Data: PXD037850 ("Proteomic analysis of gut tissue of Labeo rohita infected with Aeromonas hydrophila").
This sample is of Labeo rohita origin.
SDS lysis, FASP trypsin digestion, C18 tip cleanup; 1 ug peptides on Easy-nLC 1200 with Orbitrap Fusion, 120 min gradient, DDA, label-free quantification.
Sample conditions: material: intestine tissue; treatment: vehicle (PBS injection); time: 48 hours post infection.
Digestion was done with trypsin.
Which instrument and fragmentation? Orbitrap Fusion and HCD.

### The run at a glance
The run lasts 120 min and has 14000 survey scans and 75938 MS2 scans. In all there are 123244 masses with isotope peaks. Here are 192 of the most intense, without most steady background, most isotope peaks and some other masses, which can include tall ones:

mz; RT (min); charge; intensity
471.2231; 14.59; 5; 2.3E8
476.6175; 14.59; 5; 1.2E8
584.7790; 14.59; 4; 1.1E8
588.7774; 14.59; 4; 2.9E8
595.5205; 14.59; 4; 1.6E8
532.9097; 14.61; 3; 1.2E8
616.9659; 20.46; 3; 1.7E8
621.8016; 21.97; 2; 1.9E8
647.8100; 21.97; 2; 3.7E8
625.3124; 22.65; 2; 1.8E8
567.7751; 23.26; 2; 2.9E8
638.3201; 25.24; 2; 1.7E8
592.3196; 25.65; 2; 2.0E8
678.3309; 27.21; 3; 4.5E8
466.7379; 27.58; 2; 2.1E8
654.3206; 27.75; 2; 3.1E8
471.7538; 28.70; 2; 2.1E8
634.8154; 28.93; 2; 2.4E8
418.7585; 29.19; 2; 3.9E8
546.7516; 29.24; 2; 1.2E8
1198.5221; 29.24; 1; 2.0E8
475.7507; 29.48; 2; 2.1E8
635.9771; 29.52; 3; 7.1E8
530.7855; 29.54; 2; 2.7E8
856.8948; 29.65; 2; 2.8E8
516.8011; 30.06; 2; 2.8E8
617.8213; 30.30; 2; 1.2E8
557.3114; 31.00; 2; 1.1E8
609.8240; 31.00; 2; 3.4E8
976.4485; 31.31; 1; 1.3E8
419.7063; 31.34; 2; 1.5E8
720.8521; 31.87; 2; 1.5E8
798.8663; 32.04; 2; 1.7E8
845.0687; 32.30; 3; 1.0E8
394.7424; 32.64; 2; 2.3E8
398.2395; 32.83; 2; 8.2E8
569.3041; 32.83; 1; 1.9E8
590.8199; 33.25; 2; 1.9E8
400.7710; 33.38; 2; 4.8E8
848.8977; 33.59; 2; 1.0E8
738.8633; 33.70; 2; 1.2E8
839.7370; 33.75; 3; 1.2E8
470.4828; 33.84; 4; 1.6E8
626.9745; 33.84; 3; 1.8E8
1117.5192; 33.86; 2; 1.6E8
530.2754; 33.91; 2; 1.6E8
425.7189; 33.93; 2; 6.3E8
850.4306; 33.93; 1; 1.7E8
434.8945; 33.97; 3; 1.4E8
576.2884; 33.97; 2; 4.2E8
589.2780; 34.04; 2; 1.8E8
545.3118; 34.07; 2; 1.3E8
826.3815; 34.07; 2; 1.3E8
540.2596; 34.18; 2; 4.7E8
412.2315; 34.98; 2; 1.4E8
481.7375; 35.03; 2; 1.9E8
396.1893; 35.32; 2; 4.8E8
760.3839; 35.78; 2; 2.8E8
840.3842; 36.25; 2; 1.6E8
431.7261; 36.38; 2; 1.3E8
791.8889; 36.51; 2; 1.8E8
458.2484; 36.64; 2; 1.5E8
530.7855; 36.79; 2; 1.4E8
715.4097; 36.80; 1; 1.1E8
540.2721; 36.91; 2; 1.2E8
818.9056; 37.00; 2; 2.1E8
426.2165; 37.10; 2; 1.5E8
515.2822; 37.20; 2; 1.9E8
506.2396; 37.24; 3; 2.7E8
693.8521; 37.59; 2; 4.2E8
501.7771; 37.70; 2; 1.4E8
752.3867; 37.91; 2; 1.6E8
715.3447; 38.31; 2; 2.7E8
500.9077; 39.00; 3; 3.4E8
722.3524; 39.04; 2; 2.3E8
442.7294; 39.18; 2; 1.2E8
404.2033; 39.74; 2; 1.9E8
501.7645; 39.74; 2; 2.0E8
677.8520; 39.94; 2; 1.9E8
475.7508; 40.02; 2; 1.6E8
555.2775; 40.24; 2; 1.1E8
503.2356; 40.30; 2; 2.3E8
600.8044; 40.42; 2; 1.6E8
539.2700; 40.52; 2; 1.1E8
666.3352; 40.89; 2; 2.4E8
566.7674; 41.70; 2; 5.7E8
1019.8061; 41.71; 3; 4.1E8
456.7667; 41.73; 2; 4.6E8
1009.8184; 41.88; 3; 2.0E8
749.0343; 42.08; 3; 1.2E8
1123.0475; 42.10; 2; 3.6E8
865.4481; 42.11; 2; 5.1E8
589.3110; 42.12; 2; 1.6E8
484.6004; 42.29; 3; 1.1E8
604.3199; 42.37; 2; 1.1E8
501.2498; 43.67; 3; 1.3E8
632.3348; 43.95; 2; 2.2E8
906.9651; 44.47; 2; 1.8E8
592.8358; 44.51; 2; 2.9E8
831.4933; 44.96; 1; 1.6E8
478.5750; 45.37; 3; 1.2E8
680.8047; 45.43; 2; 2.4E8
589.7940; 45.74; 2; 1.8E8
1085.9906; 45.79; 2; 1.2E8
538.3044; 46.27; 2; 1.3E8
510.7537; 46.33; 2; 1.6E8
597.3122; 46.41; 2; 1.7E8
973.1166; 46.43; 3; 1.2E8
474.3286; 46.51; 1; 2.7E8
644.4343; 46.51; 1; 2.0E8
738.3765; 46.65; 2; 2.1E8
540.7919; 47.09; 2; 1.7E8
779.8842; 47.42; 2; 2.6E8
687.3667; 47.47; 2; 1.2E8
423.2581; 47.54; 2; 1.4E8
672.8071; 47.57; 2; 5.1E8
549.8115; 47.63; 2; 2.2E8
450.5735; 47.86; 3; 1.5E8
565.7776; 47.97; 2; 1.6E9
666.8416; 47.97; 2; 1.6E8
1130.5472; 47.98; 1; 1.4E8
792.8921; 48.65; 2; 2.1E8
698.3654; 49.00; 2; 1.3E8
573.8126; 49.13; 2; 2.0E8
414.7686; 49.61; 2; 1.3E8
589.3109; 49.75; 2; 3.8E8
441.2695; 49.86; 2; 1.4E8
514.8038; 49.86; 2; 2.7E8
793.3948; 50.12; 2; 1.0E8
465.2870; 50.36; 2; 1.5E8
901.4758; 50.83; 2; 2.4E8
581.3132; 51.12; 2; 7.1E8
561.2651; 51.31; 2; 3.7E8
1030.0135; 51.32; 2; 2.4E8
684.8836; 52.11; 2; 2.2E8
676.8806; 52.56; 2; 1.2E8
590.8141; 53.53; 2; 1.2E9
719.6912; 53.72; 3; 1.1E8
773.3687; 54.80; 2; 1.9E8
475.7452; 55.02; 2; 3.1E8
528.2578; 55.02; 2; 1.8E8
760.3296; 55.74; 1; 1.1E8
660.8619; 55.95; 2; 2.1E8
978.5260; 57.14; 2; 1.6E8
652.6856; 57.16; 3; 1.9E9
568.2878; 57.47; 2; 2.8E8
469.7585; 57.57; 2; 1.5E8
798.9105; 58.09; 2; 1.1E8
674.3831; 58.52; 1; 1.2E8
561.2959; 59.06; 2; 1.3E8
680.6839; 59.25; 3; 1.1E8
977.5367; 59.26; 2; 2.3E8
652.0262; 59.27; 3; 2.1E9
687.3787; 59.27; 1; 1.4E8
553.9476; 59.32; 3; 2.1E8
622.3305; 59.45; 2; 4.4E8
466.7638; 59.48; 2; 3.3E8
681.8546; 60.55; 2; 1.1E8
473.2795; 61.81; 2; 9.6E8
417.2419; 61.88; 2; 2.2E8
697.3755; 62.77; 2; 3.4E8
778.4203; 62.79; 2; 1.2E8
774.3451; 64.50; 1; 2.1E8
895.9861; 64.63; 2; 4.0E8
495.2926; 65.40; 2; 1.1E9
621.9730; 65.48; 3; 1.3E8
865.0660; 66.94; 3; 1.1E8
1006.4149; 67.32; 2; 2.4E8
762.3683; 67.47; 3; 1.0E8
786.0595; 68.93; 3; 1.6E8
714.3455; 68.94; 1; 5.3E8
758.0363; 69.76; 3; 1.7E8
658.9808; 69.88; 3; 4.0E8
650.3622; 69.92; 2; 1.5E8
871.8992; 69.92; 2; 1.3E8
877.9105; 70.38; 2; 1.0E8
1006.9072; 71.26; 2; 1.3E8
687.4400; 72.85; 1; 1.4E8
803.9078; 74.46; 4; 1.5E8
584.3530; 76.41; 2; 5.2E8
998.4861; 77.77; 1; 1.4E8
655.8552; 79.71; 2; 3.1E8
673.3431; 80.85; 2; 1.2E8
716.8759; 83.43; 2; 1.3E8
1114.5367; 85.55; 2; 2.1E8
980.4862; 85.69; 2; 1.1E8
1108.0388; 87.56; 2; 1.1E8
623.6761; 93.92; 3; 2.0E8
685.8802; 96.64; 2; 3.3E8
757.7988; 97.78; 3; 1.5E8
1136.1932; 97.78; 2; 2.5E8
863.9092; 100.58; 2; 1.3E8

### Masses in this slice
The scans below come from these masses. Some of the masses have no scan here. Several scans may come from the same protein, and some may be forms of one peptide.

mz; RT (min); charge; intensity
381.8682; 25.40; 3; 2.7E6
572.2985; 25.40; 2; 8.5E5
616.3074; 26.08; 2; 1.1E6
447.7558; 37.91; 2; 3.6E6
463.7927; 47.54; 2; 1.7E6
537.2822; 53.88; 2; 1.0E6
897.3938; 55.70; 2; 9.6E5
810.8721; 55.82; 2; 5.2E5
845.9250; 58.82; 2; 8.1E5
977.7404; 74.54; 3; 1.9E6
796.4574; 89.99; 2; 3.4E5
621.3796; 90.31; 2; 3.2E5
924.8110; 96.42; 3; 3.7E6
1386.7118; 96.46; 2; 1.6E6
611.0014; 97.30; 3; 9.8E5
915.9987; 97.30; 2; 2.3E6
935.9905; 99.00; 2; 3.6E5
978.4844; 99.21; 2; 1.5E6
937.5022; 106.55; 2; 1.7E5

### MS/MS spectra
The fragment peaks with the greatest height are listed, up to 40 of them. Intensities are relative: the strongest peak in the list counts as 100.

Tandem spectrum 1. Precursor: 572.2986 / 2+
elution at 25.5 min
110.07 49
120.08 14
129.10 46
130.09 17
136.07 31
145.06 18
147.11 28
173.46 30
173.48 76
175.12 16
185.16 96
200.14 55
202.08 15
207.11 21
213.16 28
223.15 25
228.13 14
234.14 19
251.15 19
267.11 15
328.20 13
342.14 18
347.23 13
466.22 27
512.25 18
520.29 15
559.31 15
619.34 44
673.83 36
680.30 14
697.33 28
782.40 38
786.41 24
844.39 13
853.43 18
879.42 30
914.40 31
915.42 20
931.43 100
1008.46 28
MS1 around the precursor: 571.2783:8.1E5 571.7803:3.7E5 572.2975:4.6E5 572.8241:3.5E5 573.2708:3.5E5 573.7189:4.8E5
First choice: LVSFNANHNK, 0.99
Ion assignments: 931.43 (y8) | 185.16 (a2) | 110.07 (immonium H) | 129.10 (y1-H2O) | 914.40 (y8-NH3) | 213.16 (b2) | 147.11 (y1) | 697.33 (y6) | 466.22 (y8^2) | 512.25 (y4) | 130.09 (y1-NH3) | 120.08 (immonium F) | 680.30 (y6-NH3) | 844.39 (y7)

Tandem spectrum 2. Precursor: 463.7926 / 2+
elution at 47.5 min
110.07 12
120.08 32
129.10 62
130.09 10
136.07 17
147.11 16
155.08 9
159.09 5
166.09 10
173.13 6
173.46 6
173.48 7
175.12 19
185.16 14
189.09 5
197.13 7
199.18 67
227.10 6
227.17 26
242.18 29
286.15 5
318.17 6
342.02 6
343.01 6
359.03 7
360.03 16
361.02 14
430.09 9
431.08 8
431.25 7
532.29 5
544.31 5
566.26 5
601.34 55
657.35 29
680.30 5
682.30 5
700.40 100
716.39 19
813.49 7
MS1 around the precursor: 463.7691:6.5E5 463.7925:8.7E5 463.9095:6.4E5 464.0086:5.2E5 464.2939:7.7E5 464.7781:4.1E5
First choice: LIVGLQQR, 0.99
Ion assignments: 700.40 (y6) | 199.18 (a2) | 601.34 (y5) | 227.17 (b2) | 175.12 (y1) | 813.49 (y7) | 286.15 (y2-NH3) | 544.31 (y4)

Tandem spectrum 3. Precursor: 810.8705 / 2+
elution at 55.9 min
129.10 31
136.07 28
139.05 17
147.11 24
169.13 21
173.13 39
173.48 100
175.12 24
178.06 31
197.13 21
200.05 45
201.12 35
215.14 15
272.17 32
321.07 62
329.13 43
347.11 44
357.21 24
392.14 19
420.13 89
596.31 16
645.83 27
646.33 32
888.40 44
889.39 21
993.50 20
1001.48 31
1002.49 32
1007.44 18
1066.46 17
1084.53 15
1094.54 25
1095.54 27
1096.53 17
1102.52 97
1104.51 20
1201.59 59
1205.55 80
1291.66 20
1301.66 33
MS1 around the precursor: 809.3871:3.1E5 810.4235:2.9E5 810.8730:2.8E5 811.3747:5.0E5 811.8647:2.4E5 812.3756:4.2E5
First choice: C[Carbamidomethyl]C[Carbamidomethyl]VVTLTEAADEPR, 0.99
Ion assignments: 1102.52 (y10) | 420.13 (b3) | 321.07 (b2) | 1201.59 (y11) | 888.40 (y8) | 272.17 (y2) | 1001.48 (y9) | 175.12 (y1) | 392.14 (a3) | 1084.53 (y10-H2O)

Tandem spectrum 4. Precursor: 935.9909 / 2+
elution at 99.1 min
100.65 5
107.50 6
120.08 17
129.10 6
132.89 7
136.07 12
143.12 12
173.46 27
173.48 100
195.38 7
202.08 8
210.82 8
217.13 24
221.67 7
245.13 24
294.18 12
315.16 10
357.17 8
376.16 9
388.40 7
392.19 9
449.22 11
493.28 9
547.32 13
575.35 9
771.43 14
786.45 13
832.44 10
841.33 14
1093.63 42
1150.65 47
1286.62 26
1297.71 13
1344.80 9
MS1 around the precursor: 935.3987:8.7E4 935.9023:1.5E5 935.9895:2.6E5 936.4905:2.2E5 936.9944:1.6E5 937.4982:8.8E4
First choice: DDVPFFGPPLPNPAIFK, 0.90
Ion assignments: 1150.65 (y11) | 1093.63 (y10) | 120.08 (immonium F) | 771.43 (y14^2) | 547.32 (y10^2) | 1297.71 (y12) | 786.45 (y7) | 294.18 (y2) | 449.22 (int. PFFG) | 575.35 (y5) | 392.19 (int. PFF) | 129.10 (y1-H2O)

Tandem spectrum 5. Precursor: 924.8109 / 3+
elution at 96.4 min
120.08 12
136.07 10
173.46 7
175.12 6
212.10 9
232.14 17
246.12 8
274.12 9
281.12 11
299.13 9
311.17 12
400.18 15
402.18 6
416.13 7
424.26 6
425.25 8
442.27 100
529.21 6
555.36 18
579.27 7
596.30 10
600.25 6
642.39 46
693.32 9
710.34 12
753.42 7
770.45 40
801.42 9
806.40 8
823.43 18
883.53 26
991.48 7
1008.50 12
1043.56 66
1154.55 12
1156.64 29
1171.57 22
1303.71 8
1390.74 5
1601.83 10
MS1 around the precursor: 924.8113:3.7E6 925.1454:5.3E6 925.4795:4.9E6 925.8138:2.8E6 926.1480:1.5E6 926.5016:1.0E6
First choice: IDGNPVNLGQYPNSFIC[Carbamidomethyl]LQSLPIGR, 0.99
Ion assignments: 442.27 (y4) | 1043.56 (y9) | 642.39 (y6) | 770.45 (y7) | 1156.64 (y10) | 883.53 (y8) | 1171.57 (b11) | 555.36 (y5) | 823.43 (b8) | 232.14 (y2) | 400.18 (b4) | 311.17 (int. NPV) | 710.34 (b7) | 120.08 (immonium F) | 1154.55 (b11-NH3) | 1008.50 (b10) | 281.12 (int. PNS-H2O) | 1601.83 (y14) | 136.07 (immonium Y) | 596.30 (b6) | 212.10 (int. NP) | 801.42 (y14^2) | 274.12 (int. IC[Carbamidomethyl]) | 693.32 (b7-NH3) | 299.13 (int. PNS) | 246.12 (int. IC[Carbamidomethyl]-CO) | 1303.71 (y11) | 806.40 (b8-NH3) | 425.25 (y4-NH3) | 991.48 (b10-NH3) | 753.42 (y7-NH3) | 579.27 (b6-NH3) | 402.18 (int. C[Carbamidomethyl]LQ) | 175.12 (y1) | 424.26 (int. PVNL) | 1390.74 (y12)

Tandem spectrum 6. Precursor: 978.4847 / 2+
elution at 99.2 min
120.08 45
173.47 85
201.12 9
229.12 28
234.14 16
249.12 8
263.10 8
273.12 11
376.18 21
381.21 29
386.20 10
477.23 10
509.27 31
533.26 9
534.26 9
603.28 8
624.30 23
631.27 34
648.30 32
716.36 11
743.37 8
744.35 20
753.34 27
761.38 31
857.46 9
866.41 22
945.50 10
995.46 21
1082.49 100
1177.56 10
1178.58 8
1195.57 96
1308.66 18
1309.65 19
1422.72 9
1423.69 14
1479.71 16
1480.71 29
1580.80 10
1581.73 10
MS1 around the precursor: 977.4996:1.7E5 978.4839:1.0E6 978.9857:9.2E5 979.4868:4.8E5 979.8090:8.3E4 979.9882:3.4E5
First choice: IDFTGNIISEIEDGAFSK, 0.99
Ion assignments: 1082.49 (y10) | 1195.57 (y11) | 120.08 (immonium F) | 631.27 (b6-NH3) | 648.30 (b6) | 761.38 (b7) | 509.27 (y5) | 381.21 (y3) | 229.12 (b2) | 753.34 (y7) | 624.30 (y6) | 866.41 (y8) | 995.46 (y9) | 376.18 (b3) | 744.35 (b7-NH3) | 1309.65 (y12 M+1) | 1308.66 (y12) | 234.14 (y2) | 1479.71 (y14) | 273.12 (int. TGN) | 1177.56 (y11-H2O) | 477.23 (b4) | 386.20 (int. TGNI) | 1580.80 (y15) | 201.12 (a2) | 1422.72 (y13) | 263.10 (int. DF) | 743.37 (b7-H2O) | 249.12 (int. FT)

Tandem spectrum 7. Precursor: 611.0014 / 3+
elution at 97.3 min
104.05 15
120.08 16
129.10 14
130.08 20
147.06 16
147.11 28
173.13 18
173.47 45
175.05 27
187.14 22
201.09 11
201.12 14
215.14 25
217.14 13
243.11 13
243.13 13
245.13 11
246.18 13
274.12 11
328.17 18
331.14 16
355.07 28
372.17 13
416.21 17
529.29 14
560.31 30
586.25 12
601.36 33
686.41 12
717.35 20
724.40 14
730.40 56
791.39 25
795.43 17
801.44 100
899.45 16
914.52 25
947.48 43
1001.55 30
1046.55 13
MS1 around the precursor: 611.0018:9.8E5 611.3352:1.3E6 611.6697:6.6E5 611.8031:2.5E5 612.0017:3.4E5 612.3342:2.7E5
First choice: LTMLEELSLAENQLVK, 0.99
Ion assignments: 801.44 (y7) | 730.40 (y6) | 601.36 (y5) | 1001.55 (y9) | 147.11 (y1) | 215.14 (b2) | 914.52 (y8) | 187.14 (a2) | 130.08 (y1-NH3) | 717.35 (b6) | 173.13 (int. LS-CO) | 328.17 (b3-H2O) | 899.45 (b8-H2O) | 104.05 (immonium M) | 129.10 (y1-H2O) | 201.12 (int. LS) | 246.18 (y2) | 243.11 (int. NQ) | 243.13 (int. LE) | 372.17 (int. LEE) | 217.14 (int. ML-CO) | 201.09 (int. AE) | 245.13 (int. ML)

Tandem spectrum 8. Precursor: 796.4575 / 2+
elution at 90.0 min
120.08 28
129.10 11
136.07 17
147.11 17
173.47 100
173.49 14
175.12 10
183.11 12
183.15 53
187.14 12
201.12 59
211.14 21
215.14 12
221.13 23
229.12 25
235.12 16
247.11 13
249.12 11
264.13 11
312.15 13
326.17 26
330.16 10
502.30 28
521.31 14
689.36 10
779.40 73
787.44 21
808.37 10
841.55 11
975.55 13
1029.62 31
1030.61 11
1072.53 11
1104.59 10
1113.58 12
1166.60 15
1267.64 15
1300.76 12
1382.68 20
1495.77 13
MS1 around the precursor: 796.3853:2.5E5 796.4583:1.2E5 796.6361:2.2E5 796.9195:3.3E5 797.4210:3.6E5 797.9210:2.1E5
First choice: QYGTLSTLLLGIGQK, 0.90
Ion assignments: 1029.62 (y10) | 502.30 (y5) | 787.44 (precursor-H2O^2) | 147.11 (y1) | 136.07 (immonium Y) | 1300.76 (y13) | 264.13 (a2) | 841.55 (y8) | 129.10 (y1-H2O)

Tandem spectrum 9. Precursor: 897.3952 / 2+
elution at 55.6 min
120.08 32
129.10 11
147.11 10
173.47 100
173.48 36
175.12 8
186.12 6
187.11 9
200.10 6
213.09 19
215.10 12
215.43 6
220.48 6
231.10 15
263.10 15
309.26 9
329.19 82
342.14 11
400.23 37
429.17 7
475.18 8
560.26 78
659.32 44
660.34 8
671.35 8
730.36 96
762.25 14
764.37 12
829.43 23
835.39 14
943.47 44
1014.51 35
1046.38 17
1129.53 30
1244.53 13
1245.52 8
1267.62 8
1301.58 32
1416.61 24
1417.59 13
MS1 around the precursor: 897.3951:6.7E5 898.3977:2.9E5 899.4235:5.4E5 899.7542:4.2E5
First choice: ETFDGDDANVAVC[Carbamidomethyl]APGR, 0.99
Ion assignments: 730.36 (y7) | 329.19 (y3) | 560.26 (y5) | 659.32 (y6) | 943.47 (y9) | 400.23 (y4) | 1014.51 (y10) | 120.08 (immonium F) | 1301.58 (y13) | 1129.53 (y11) | 1416.61 (y14) | 829.43 (y8) | 213.09 (b2-H2O) | 231.10 (b2) | 263.10 (int. FD) | 762.25 (b7-H2O) | 175.12 (y1) | 475.18 (b4-H2O)

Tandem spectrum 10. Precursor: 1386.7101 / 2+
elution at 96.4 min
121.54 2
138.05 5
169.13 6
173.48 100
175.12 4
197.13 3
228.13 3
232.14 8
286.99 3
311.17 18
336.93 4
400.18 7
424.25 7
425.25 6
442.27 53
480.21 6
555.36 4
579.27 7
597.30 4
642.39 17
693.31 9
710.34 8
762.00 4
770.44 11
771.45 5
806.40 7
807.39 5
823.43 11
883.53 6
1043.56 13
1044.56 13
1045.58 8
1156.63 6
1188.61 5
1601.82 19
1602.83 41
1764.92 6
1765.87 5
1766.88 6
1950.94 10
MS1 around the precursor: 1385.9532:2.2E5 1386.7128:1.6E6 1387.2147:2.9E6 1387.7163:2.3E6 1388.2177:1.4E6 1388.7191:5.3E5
The same neutral mass as scan 5, in a different charge state and at about the same time. The peaks in common include that scan's y4, y5, y6, y7, y8, y9, y10 and y14.
First choice: IDGNPVNLGQYPNSFIC[Carbamidomethyl]LQSLPIGR, 0.99
Ion assignments: 442.27 (y4) | 1601.82 (y14) | 311.17 (int. NPV) | 642.39 (y6) | 1044.56 (y9 M+1) | 1043.56 (y9) | 823.43 (b8) | 770.44 (y7) | 693.31 (b7-NH3) | 232.14 (y2) | 710.34 (b7) | 400.18 (b4) | 806.40 (b8-NH3) | 424.25 (int. PVNL) | 579.27 (b6-NH3) | 425.25 (y4-NH3) | 1156.63 (y10) | 883.53 (y8) | 480.21 (b5-NH3) | 1764.92 (y15) | 169.13 (int. PV-CO) | 175.12 (y1) | 555.36 (y5) | 197.13 (int. PV) | 228.13 (int. NL)

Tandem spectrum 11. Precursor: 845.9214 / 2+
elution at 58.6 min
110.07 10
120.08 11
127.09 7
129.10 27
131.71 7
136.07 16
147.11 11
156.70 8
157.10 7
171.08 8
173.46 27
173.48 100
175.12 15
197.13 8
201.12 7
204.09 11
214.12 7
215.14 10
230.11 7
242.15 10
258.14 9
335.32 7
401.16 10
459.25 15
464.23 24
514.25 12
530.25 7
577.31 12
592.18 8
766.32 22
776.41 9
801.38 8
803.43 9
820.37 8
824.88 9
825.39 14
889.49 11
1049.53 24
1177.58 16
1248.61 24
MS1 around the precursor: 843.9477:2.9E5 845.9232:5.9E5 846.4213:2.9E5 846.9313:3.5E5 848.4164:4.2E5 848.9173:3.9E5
First choice: VGTNAAQC[Carbamidomethyl]IQAITSEK, 0.90
Ion assignments: 129.10 (a2) | 1248.61 (y11) | 1049.53 (y9) | 464.23 (y4) | 1177.58 (y10) | 577.31 (y5) | 514.25 (b6) | 147.11 (y1) | 889.49 (y8) | 776.41 (y7) | 258.14 (b3) | 157.10 (b2)

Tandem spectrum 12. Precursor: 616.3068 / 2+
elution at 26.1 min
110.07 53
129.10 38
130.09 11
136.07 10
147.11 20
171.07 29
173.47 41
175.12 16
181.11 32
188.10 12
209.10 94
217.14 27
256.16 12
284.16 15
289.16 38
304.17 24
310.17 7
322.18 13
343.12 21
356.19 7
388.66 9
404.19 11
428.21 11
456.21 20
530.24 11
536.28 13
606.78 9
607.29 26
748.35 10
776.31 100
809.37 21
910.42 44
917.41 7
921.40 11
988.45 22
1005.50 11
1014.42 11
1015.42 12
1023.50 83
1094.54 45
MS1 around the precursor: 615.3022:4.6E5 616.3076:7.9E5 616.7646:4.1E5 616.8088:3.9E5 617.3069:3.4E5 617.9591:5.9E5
First choice: HALTGSEYPTR, 0.99
Ion assignments: 209.10 (b2) | 1023.50 (y9) | 110.07 (immonium H) | 1094.54 (y10) | 910.42 (y8) | 181.11 (a2) | 607.29 (precursor-H2O^2) | 304.17 (b3-H2O) | 809.37 (y7) | 175.12 (y1) | 322.18 (b3) | 536.28 (y4) | 136.07 (immonium Y) | 356.19 (y3-NH3)

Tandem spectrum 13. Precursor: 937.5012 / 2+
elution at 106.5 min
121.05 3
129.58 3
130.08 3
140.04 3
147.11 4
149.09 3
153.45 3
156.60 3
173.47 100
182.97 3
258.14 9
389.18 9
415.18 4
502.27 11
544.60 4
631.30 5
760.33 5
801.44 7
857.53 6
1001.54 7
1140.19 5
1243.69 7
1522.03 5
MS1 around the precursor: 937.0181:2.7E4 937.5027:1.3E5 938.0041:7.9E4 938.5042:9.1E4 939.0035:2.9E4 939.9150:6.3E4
First choice: [Carbamyl]-LTMLEELSLAENQLVK, 0.40; alternatively other, 0.60
Ion assignments: 502.27 (b4) | 258.14 (b2) | 389.18 (b3) | 1001.54 (y9) | 801.44 (y7) | 1243.69 (y11) | 631.30 (b5) | 147.11 (y1) | 130.08 (y1-NH3)

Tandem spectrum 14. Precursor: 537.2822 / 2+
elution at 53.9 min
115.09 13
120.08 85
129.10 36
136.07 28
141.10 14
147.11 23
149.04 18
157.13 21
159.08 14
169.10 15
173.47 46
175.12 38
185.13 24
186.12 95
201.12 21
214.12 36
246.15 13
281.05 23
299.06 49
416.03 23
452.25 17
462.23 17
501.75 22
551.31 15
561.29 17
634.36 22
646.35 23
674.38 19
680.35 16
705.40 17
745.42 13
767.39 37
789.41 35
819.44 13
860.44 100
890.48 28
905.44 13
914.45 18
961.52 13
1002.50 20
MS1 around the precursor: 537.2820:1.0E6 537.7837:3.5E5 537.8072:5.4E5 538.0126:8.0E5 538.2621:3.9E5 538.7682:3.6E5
First choice: NVADLVSEAR, 0.99
Ion assignments: 860.44 (y8) | 186.12 (a2) | 175.12 (y1) | 214.12 (b2) | 789.41 (y7) | 674.38 (y6) | 561.29 (y5) | 462.23 (y4) | 246.15 (y2)
Apparently also in the isolation window: LAANAFLAQR (2+, m/z 537.81): 185.13 (b2) | 634.36 (y5) | 705.40 (y6) | 819.44 (y7) | 890.48 (y8) | 961.52 (y9)

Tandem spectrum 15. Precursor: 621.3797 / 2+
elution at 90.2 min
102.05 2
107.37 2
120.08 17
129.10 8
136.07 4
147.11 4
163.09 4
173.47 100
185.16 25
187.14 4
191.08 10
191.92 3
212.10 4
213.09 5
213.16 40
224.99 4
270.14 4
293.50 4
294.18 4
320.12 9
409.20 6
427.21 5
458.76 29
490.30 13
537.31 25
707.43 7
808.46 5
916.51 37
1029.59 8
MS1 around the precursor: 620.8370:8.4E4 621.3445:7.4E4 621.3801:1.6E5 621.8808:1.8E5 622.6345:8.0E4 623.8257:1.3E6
First choice: LVLPDLTPVFK, 0.99
Ion assignments: 213.16 (b2) | 916.51 (y8) | 458.76 (y8^2) | 185.16 (a2) | 120.08 (immonium F) | 490.30 (y4) | 1029.59 (y9) | 129.10 (y1-H2O) | 213.09 (int. PD) | 427.21 (int. PDLT) | 294.18 (y2) | 147.11 (y1)

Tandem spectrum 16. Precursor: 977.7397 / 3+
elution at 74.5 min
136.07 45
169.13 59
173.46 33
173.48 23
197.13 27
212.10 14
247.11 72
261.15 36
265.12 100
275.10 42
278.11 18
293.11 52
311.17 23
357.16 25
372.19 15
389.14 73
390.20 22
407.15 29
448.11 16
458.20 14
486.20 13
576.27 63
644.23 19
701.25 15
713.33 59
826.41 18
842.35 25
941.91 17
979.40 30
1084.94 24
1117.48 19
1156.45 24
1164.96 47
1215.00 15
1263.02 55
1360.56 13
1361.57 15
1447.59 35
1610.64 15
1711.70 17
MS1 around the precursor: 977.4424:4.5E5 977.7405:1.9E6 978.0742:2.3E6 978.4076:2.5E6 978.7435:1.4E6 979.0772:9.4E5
First choice: EYNPVC[Carbamidomethyl]GDDGLTYSNEC[Carbamidomethyl]MLHWENK, 0.99
Ion assignments: 265.12 (a2) | 389.14 (b3-H2O) | 576.27 (y4) | 713.33 (y5) | 169.13 (int. PV-CO) | 1263.02 (y21^2) | 293.11 (b2) | 1164.96 (y19^2) | 136.07 (immonium Y) | 275.10 (b2-H2O) | 261.15 (y2) | 1447.59 (y11) | 407.15 (b3) | 197.13 (int. PV) | 842.35 (y21^3) | 357.16 (int. PVC[Carbamidomethyl]) | 1084.94 (y18^2) | 1156.45 (y19-NH3^2) | 311.17 (int. NPV) | 390.20 (y3) | 644.23 (int. PVC[Carbamidomethyl]GDD) | 1117.48 (y8) | 826.41 (y6) | 278.11 (int. YN) | 1711.70 (y13) | 448.11 (int. C[Carbamidomethyl]GDD) | 372.19 (y3-H2O) | 1361.57 (y10 M+1) | 212.10 (int. NP) | 1360.56 (y10) | 486.20 (b4-H2O)

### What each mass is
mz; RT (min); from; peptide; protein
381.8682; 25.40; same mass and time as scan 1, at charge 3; LVSFNANHNK; Mimecan (A0A498N7R3)
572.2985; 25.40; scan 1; LVSFNANHNK; Mimecan (A0A498N7R3)
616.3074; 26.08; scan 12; HALTGSEYPTR; Galactokinase (A0ABQ8M611)
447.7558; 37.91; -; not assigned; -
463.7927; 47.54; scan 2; LIVGLQQR; Olfactomedin-4-like protein (A0A498MKQ4)
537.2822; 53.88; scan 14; NVADLVSEAR; Galactokinase (A0ABQ8M611)
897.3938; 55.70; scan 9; ETFDGDDANVAVC[Carbamidomethyl]APGR; Galactokinase (A0ABQ8M611)
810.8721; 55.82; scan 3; C[Carbamidomethyl]C[Carbamidomethyl]VVTLTEAADEPR; Galactokinase (A0ABQ8M611)
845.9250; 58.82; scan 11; VGTNAAQC[Carbamidomethyl]IQAITSEK; Olfactomedin-4-like protein (A0A498MKQ4)
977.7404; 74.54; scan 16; EYNPVC[Carbamidomethyl]GDDGLTYSNEC[Carbamidomethyl]MLHWENK; Serine protease inhibitor Kazal-type 1 (A0ABQ8M202)
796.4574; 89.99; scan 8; QYGTLSTLLLGIGQK; Olfactomedin-4-like protein (A0A498MKQ4)
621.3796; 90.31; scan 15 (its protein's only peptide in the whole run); LVLPDLTPVFK; SCY1 2 isoform X1 (A0A498L9W6) (rests on one peptide)
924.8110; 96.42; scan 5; IDGNPVNLGQYPNSFIC[Carbamidomethyl]LQSLPIGR; Mimecan (A0A498N7R3)
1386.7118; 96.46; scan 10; IDGNPVNLGQYPNSFIC[Carbamidomethyl]LQSLPIGR; Mimecan (A0A498N7R3)
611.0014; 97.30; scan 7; LTMLEELSLAENQLVK; Mimecan (A0A498N7R3)
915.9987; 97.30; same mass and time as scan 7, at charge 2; LTMLEELSLAENQLVK; Mimecan (A0A498N7R3)
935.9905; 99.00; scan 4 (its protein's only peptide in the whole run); DDVPFFGPPLPNPAIFK; Rap1 GTPase-activating protein 1 (A0ABQ8LGE2) (rests on one peptide)
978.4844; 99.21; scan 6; IDFTGNIISEIEDGAFSK; Mimecan (A0A498N7R3)
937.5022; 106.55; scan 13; [Carbamyl]-LTMLEELSLAENQLVK (only a guess); Mimecan (A0A498N7R3), if the peptide is right

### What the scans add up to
- Scans 1, 5, 6, 7 and 10: 4 peptides of Mimecan (ROHU_013002, A0A498N7R3). These scans cover residues 82-115, 123-132 and 205-229 of its 231 residues. Scan 13 may belong here too.
- Scans 2, 8 and 11: 3 peptides of Olfactomedin-4-like protein (ROHU_023803, A0A498MKQ4). These scans cover residues 45-60, 67-74 and 246-260 of its 460 residues.
- Scans 3, 9, 12 and 14: 4 peptides of Galactokinase (H4Q32_016387, A0ABQ8M611). These scans cover residues 9-18, 23-39, 75-88 and 207-217 of its 400 residues.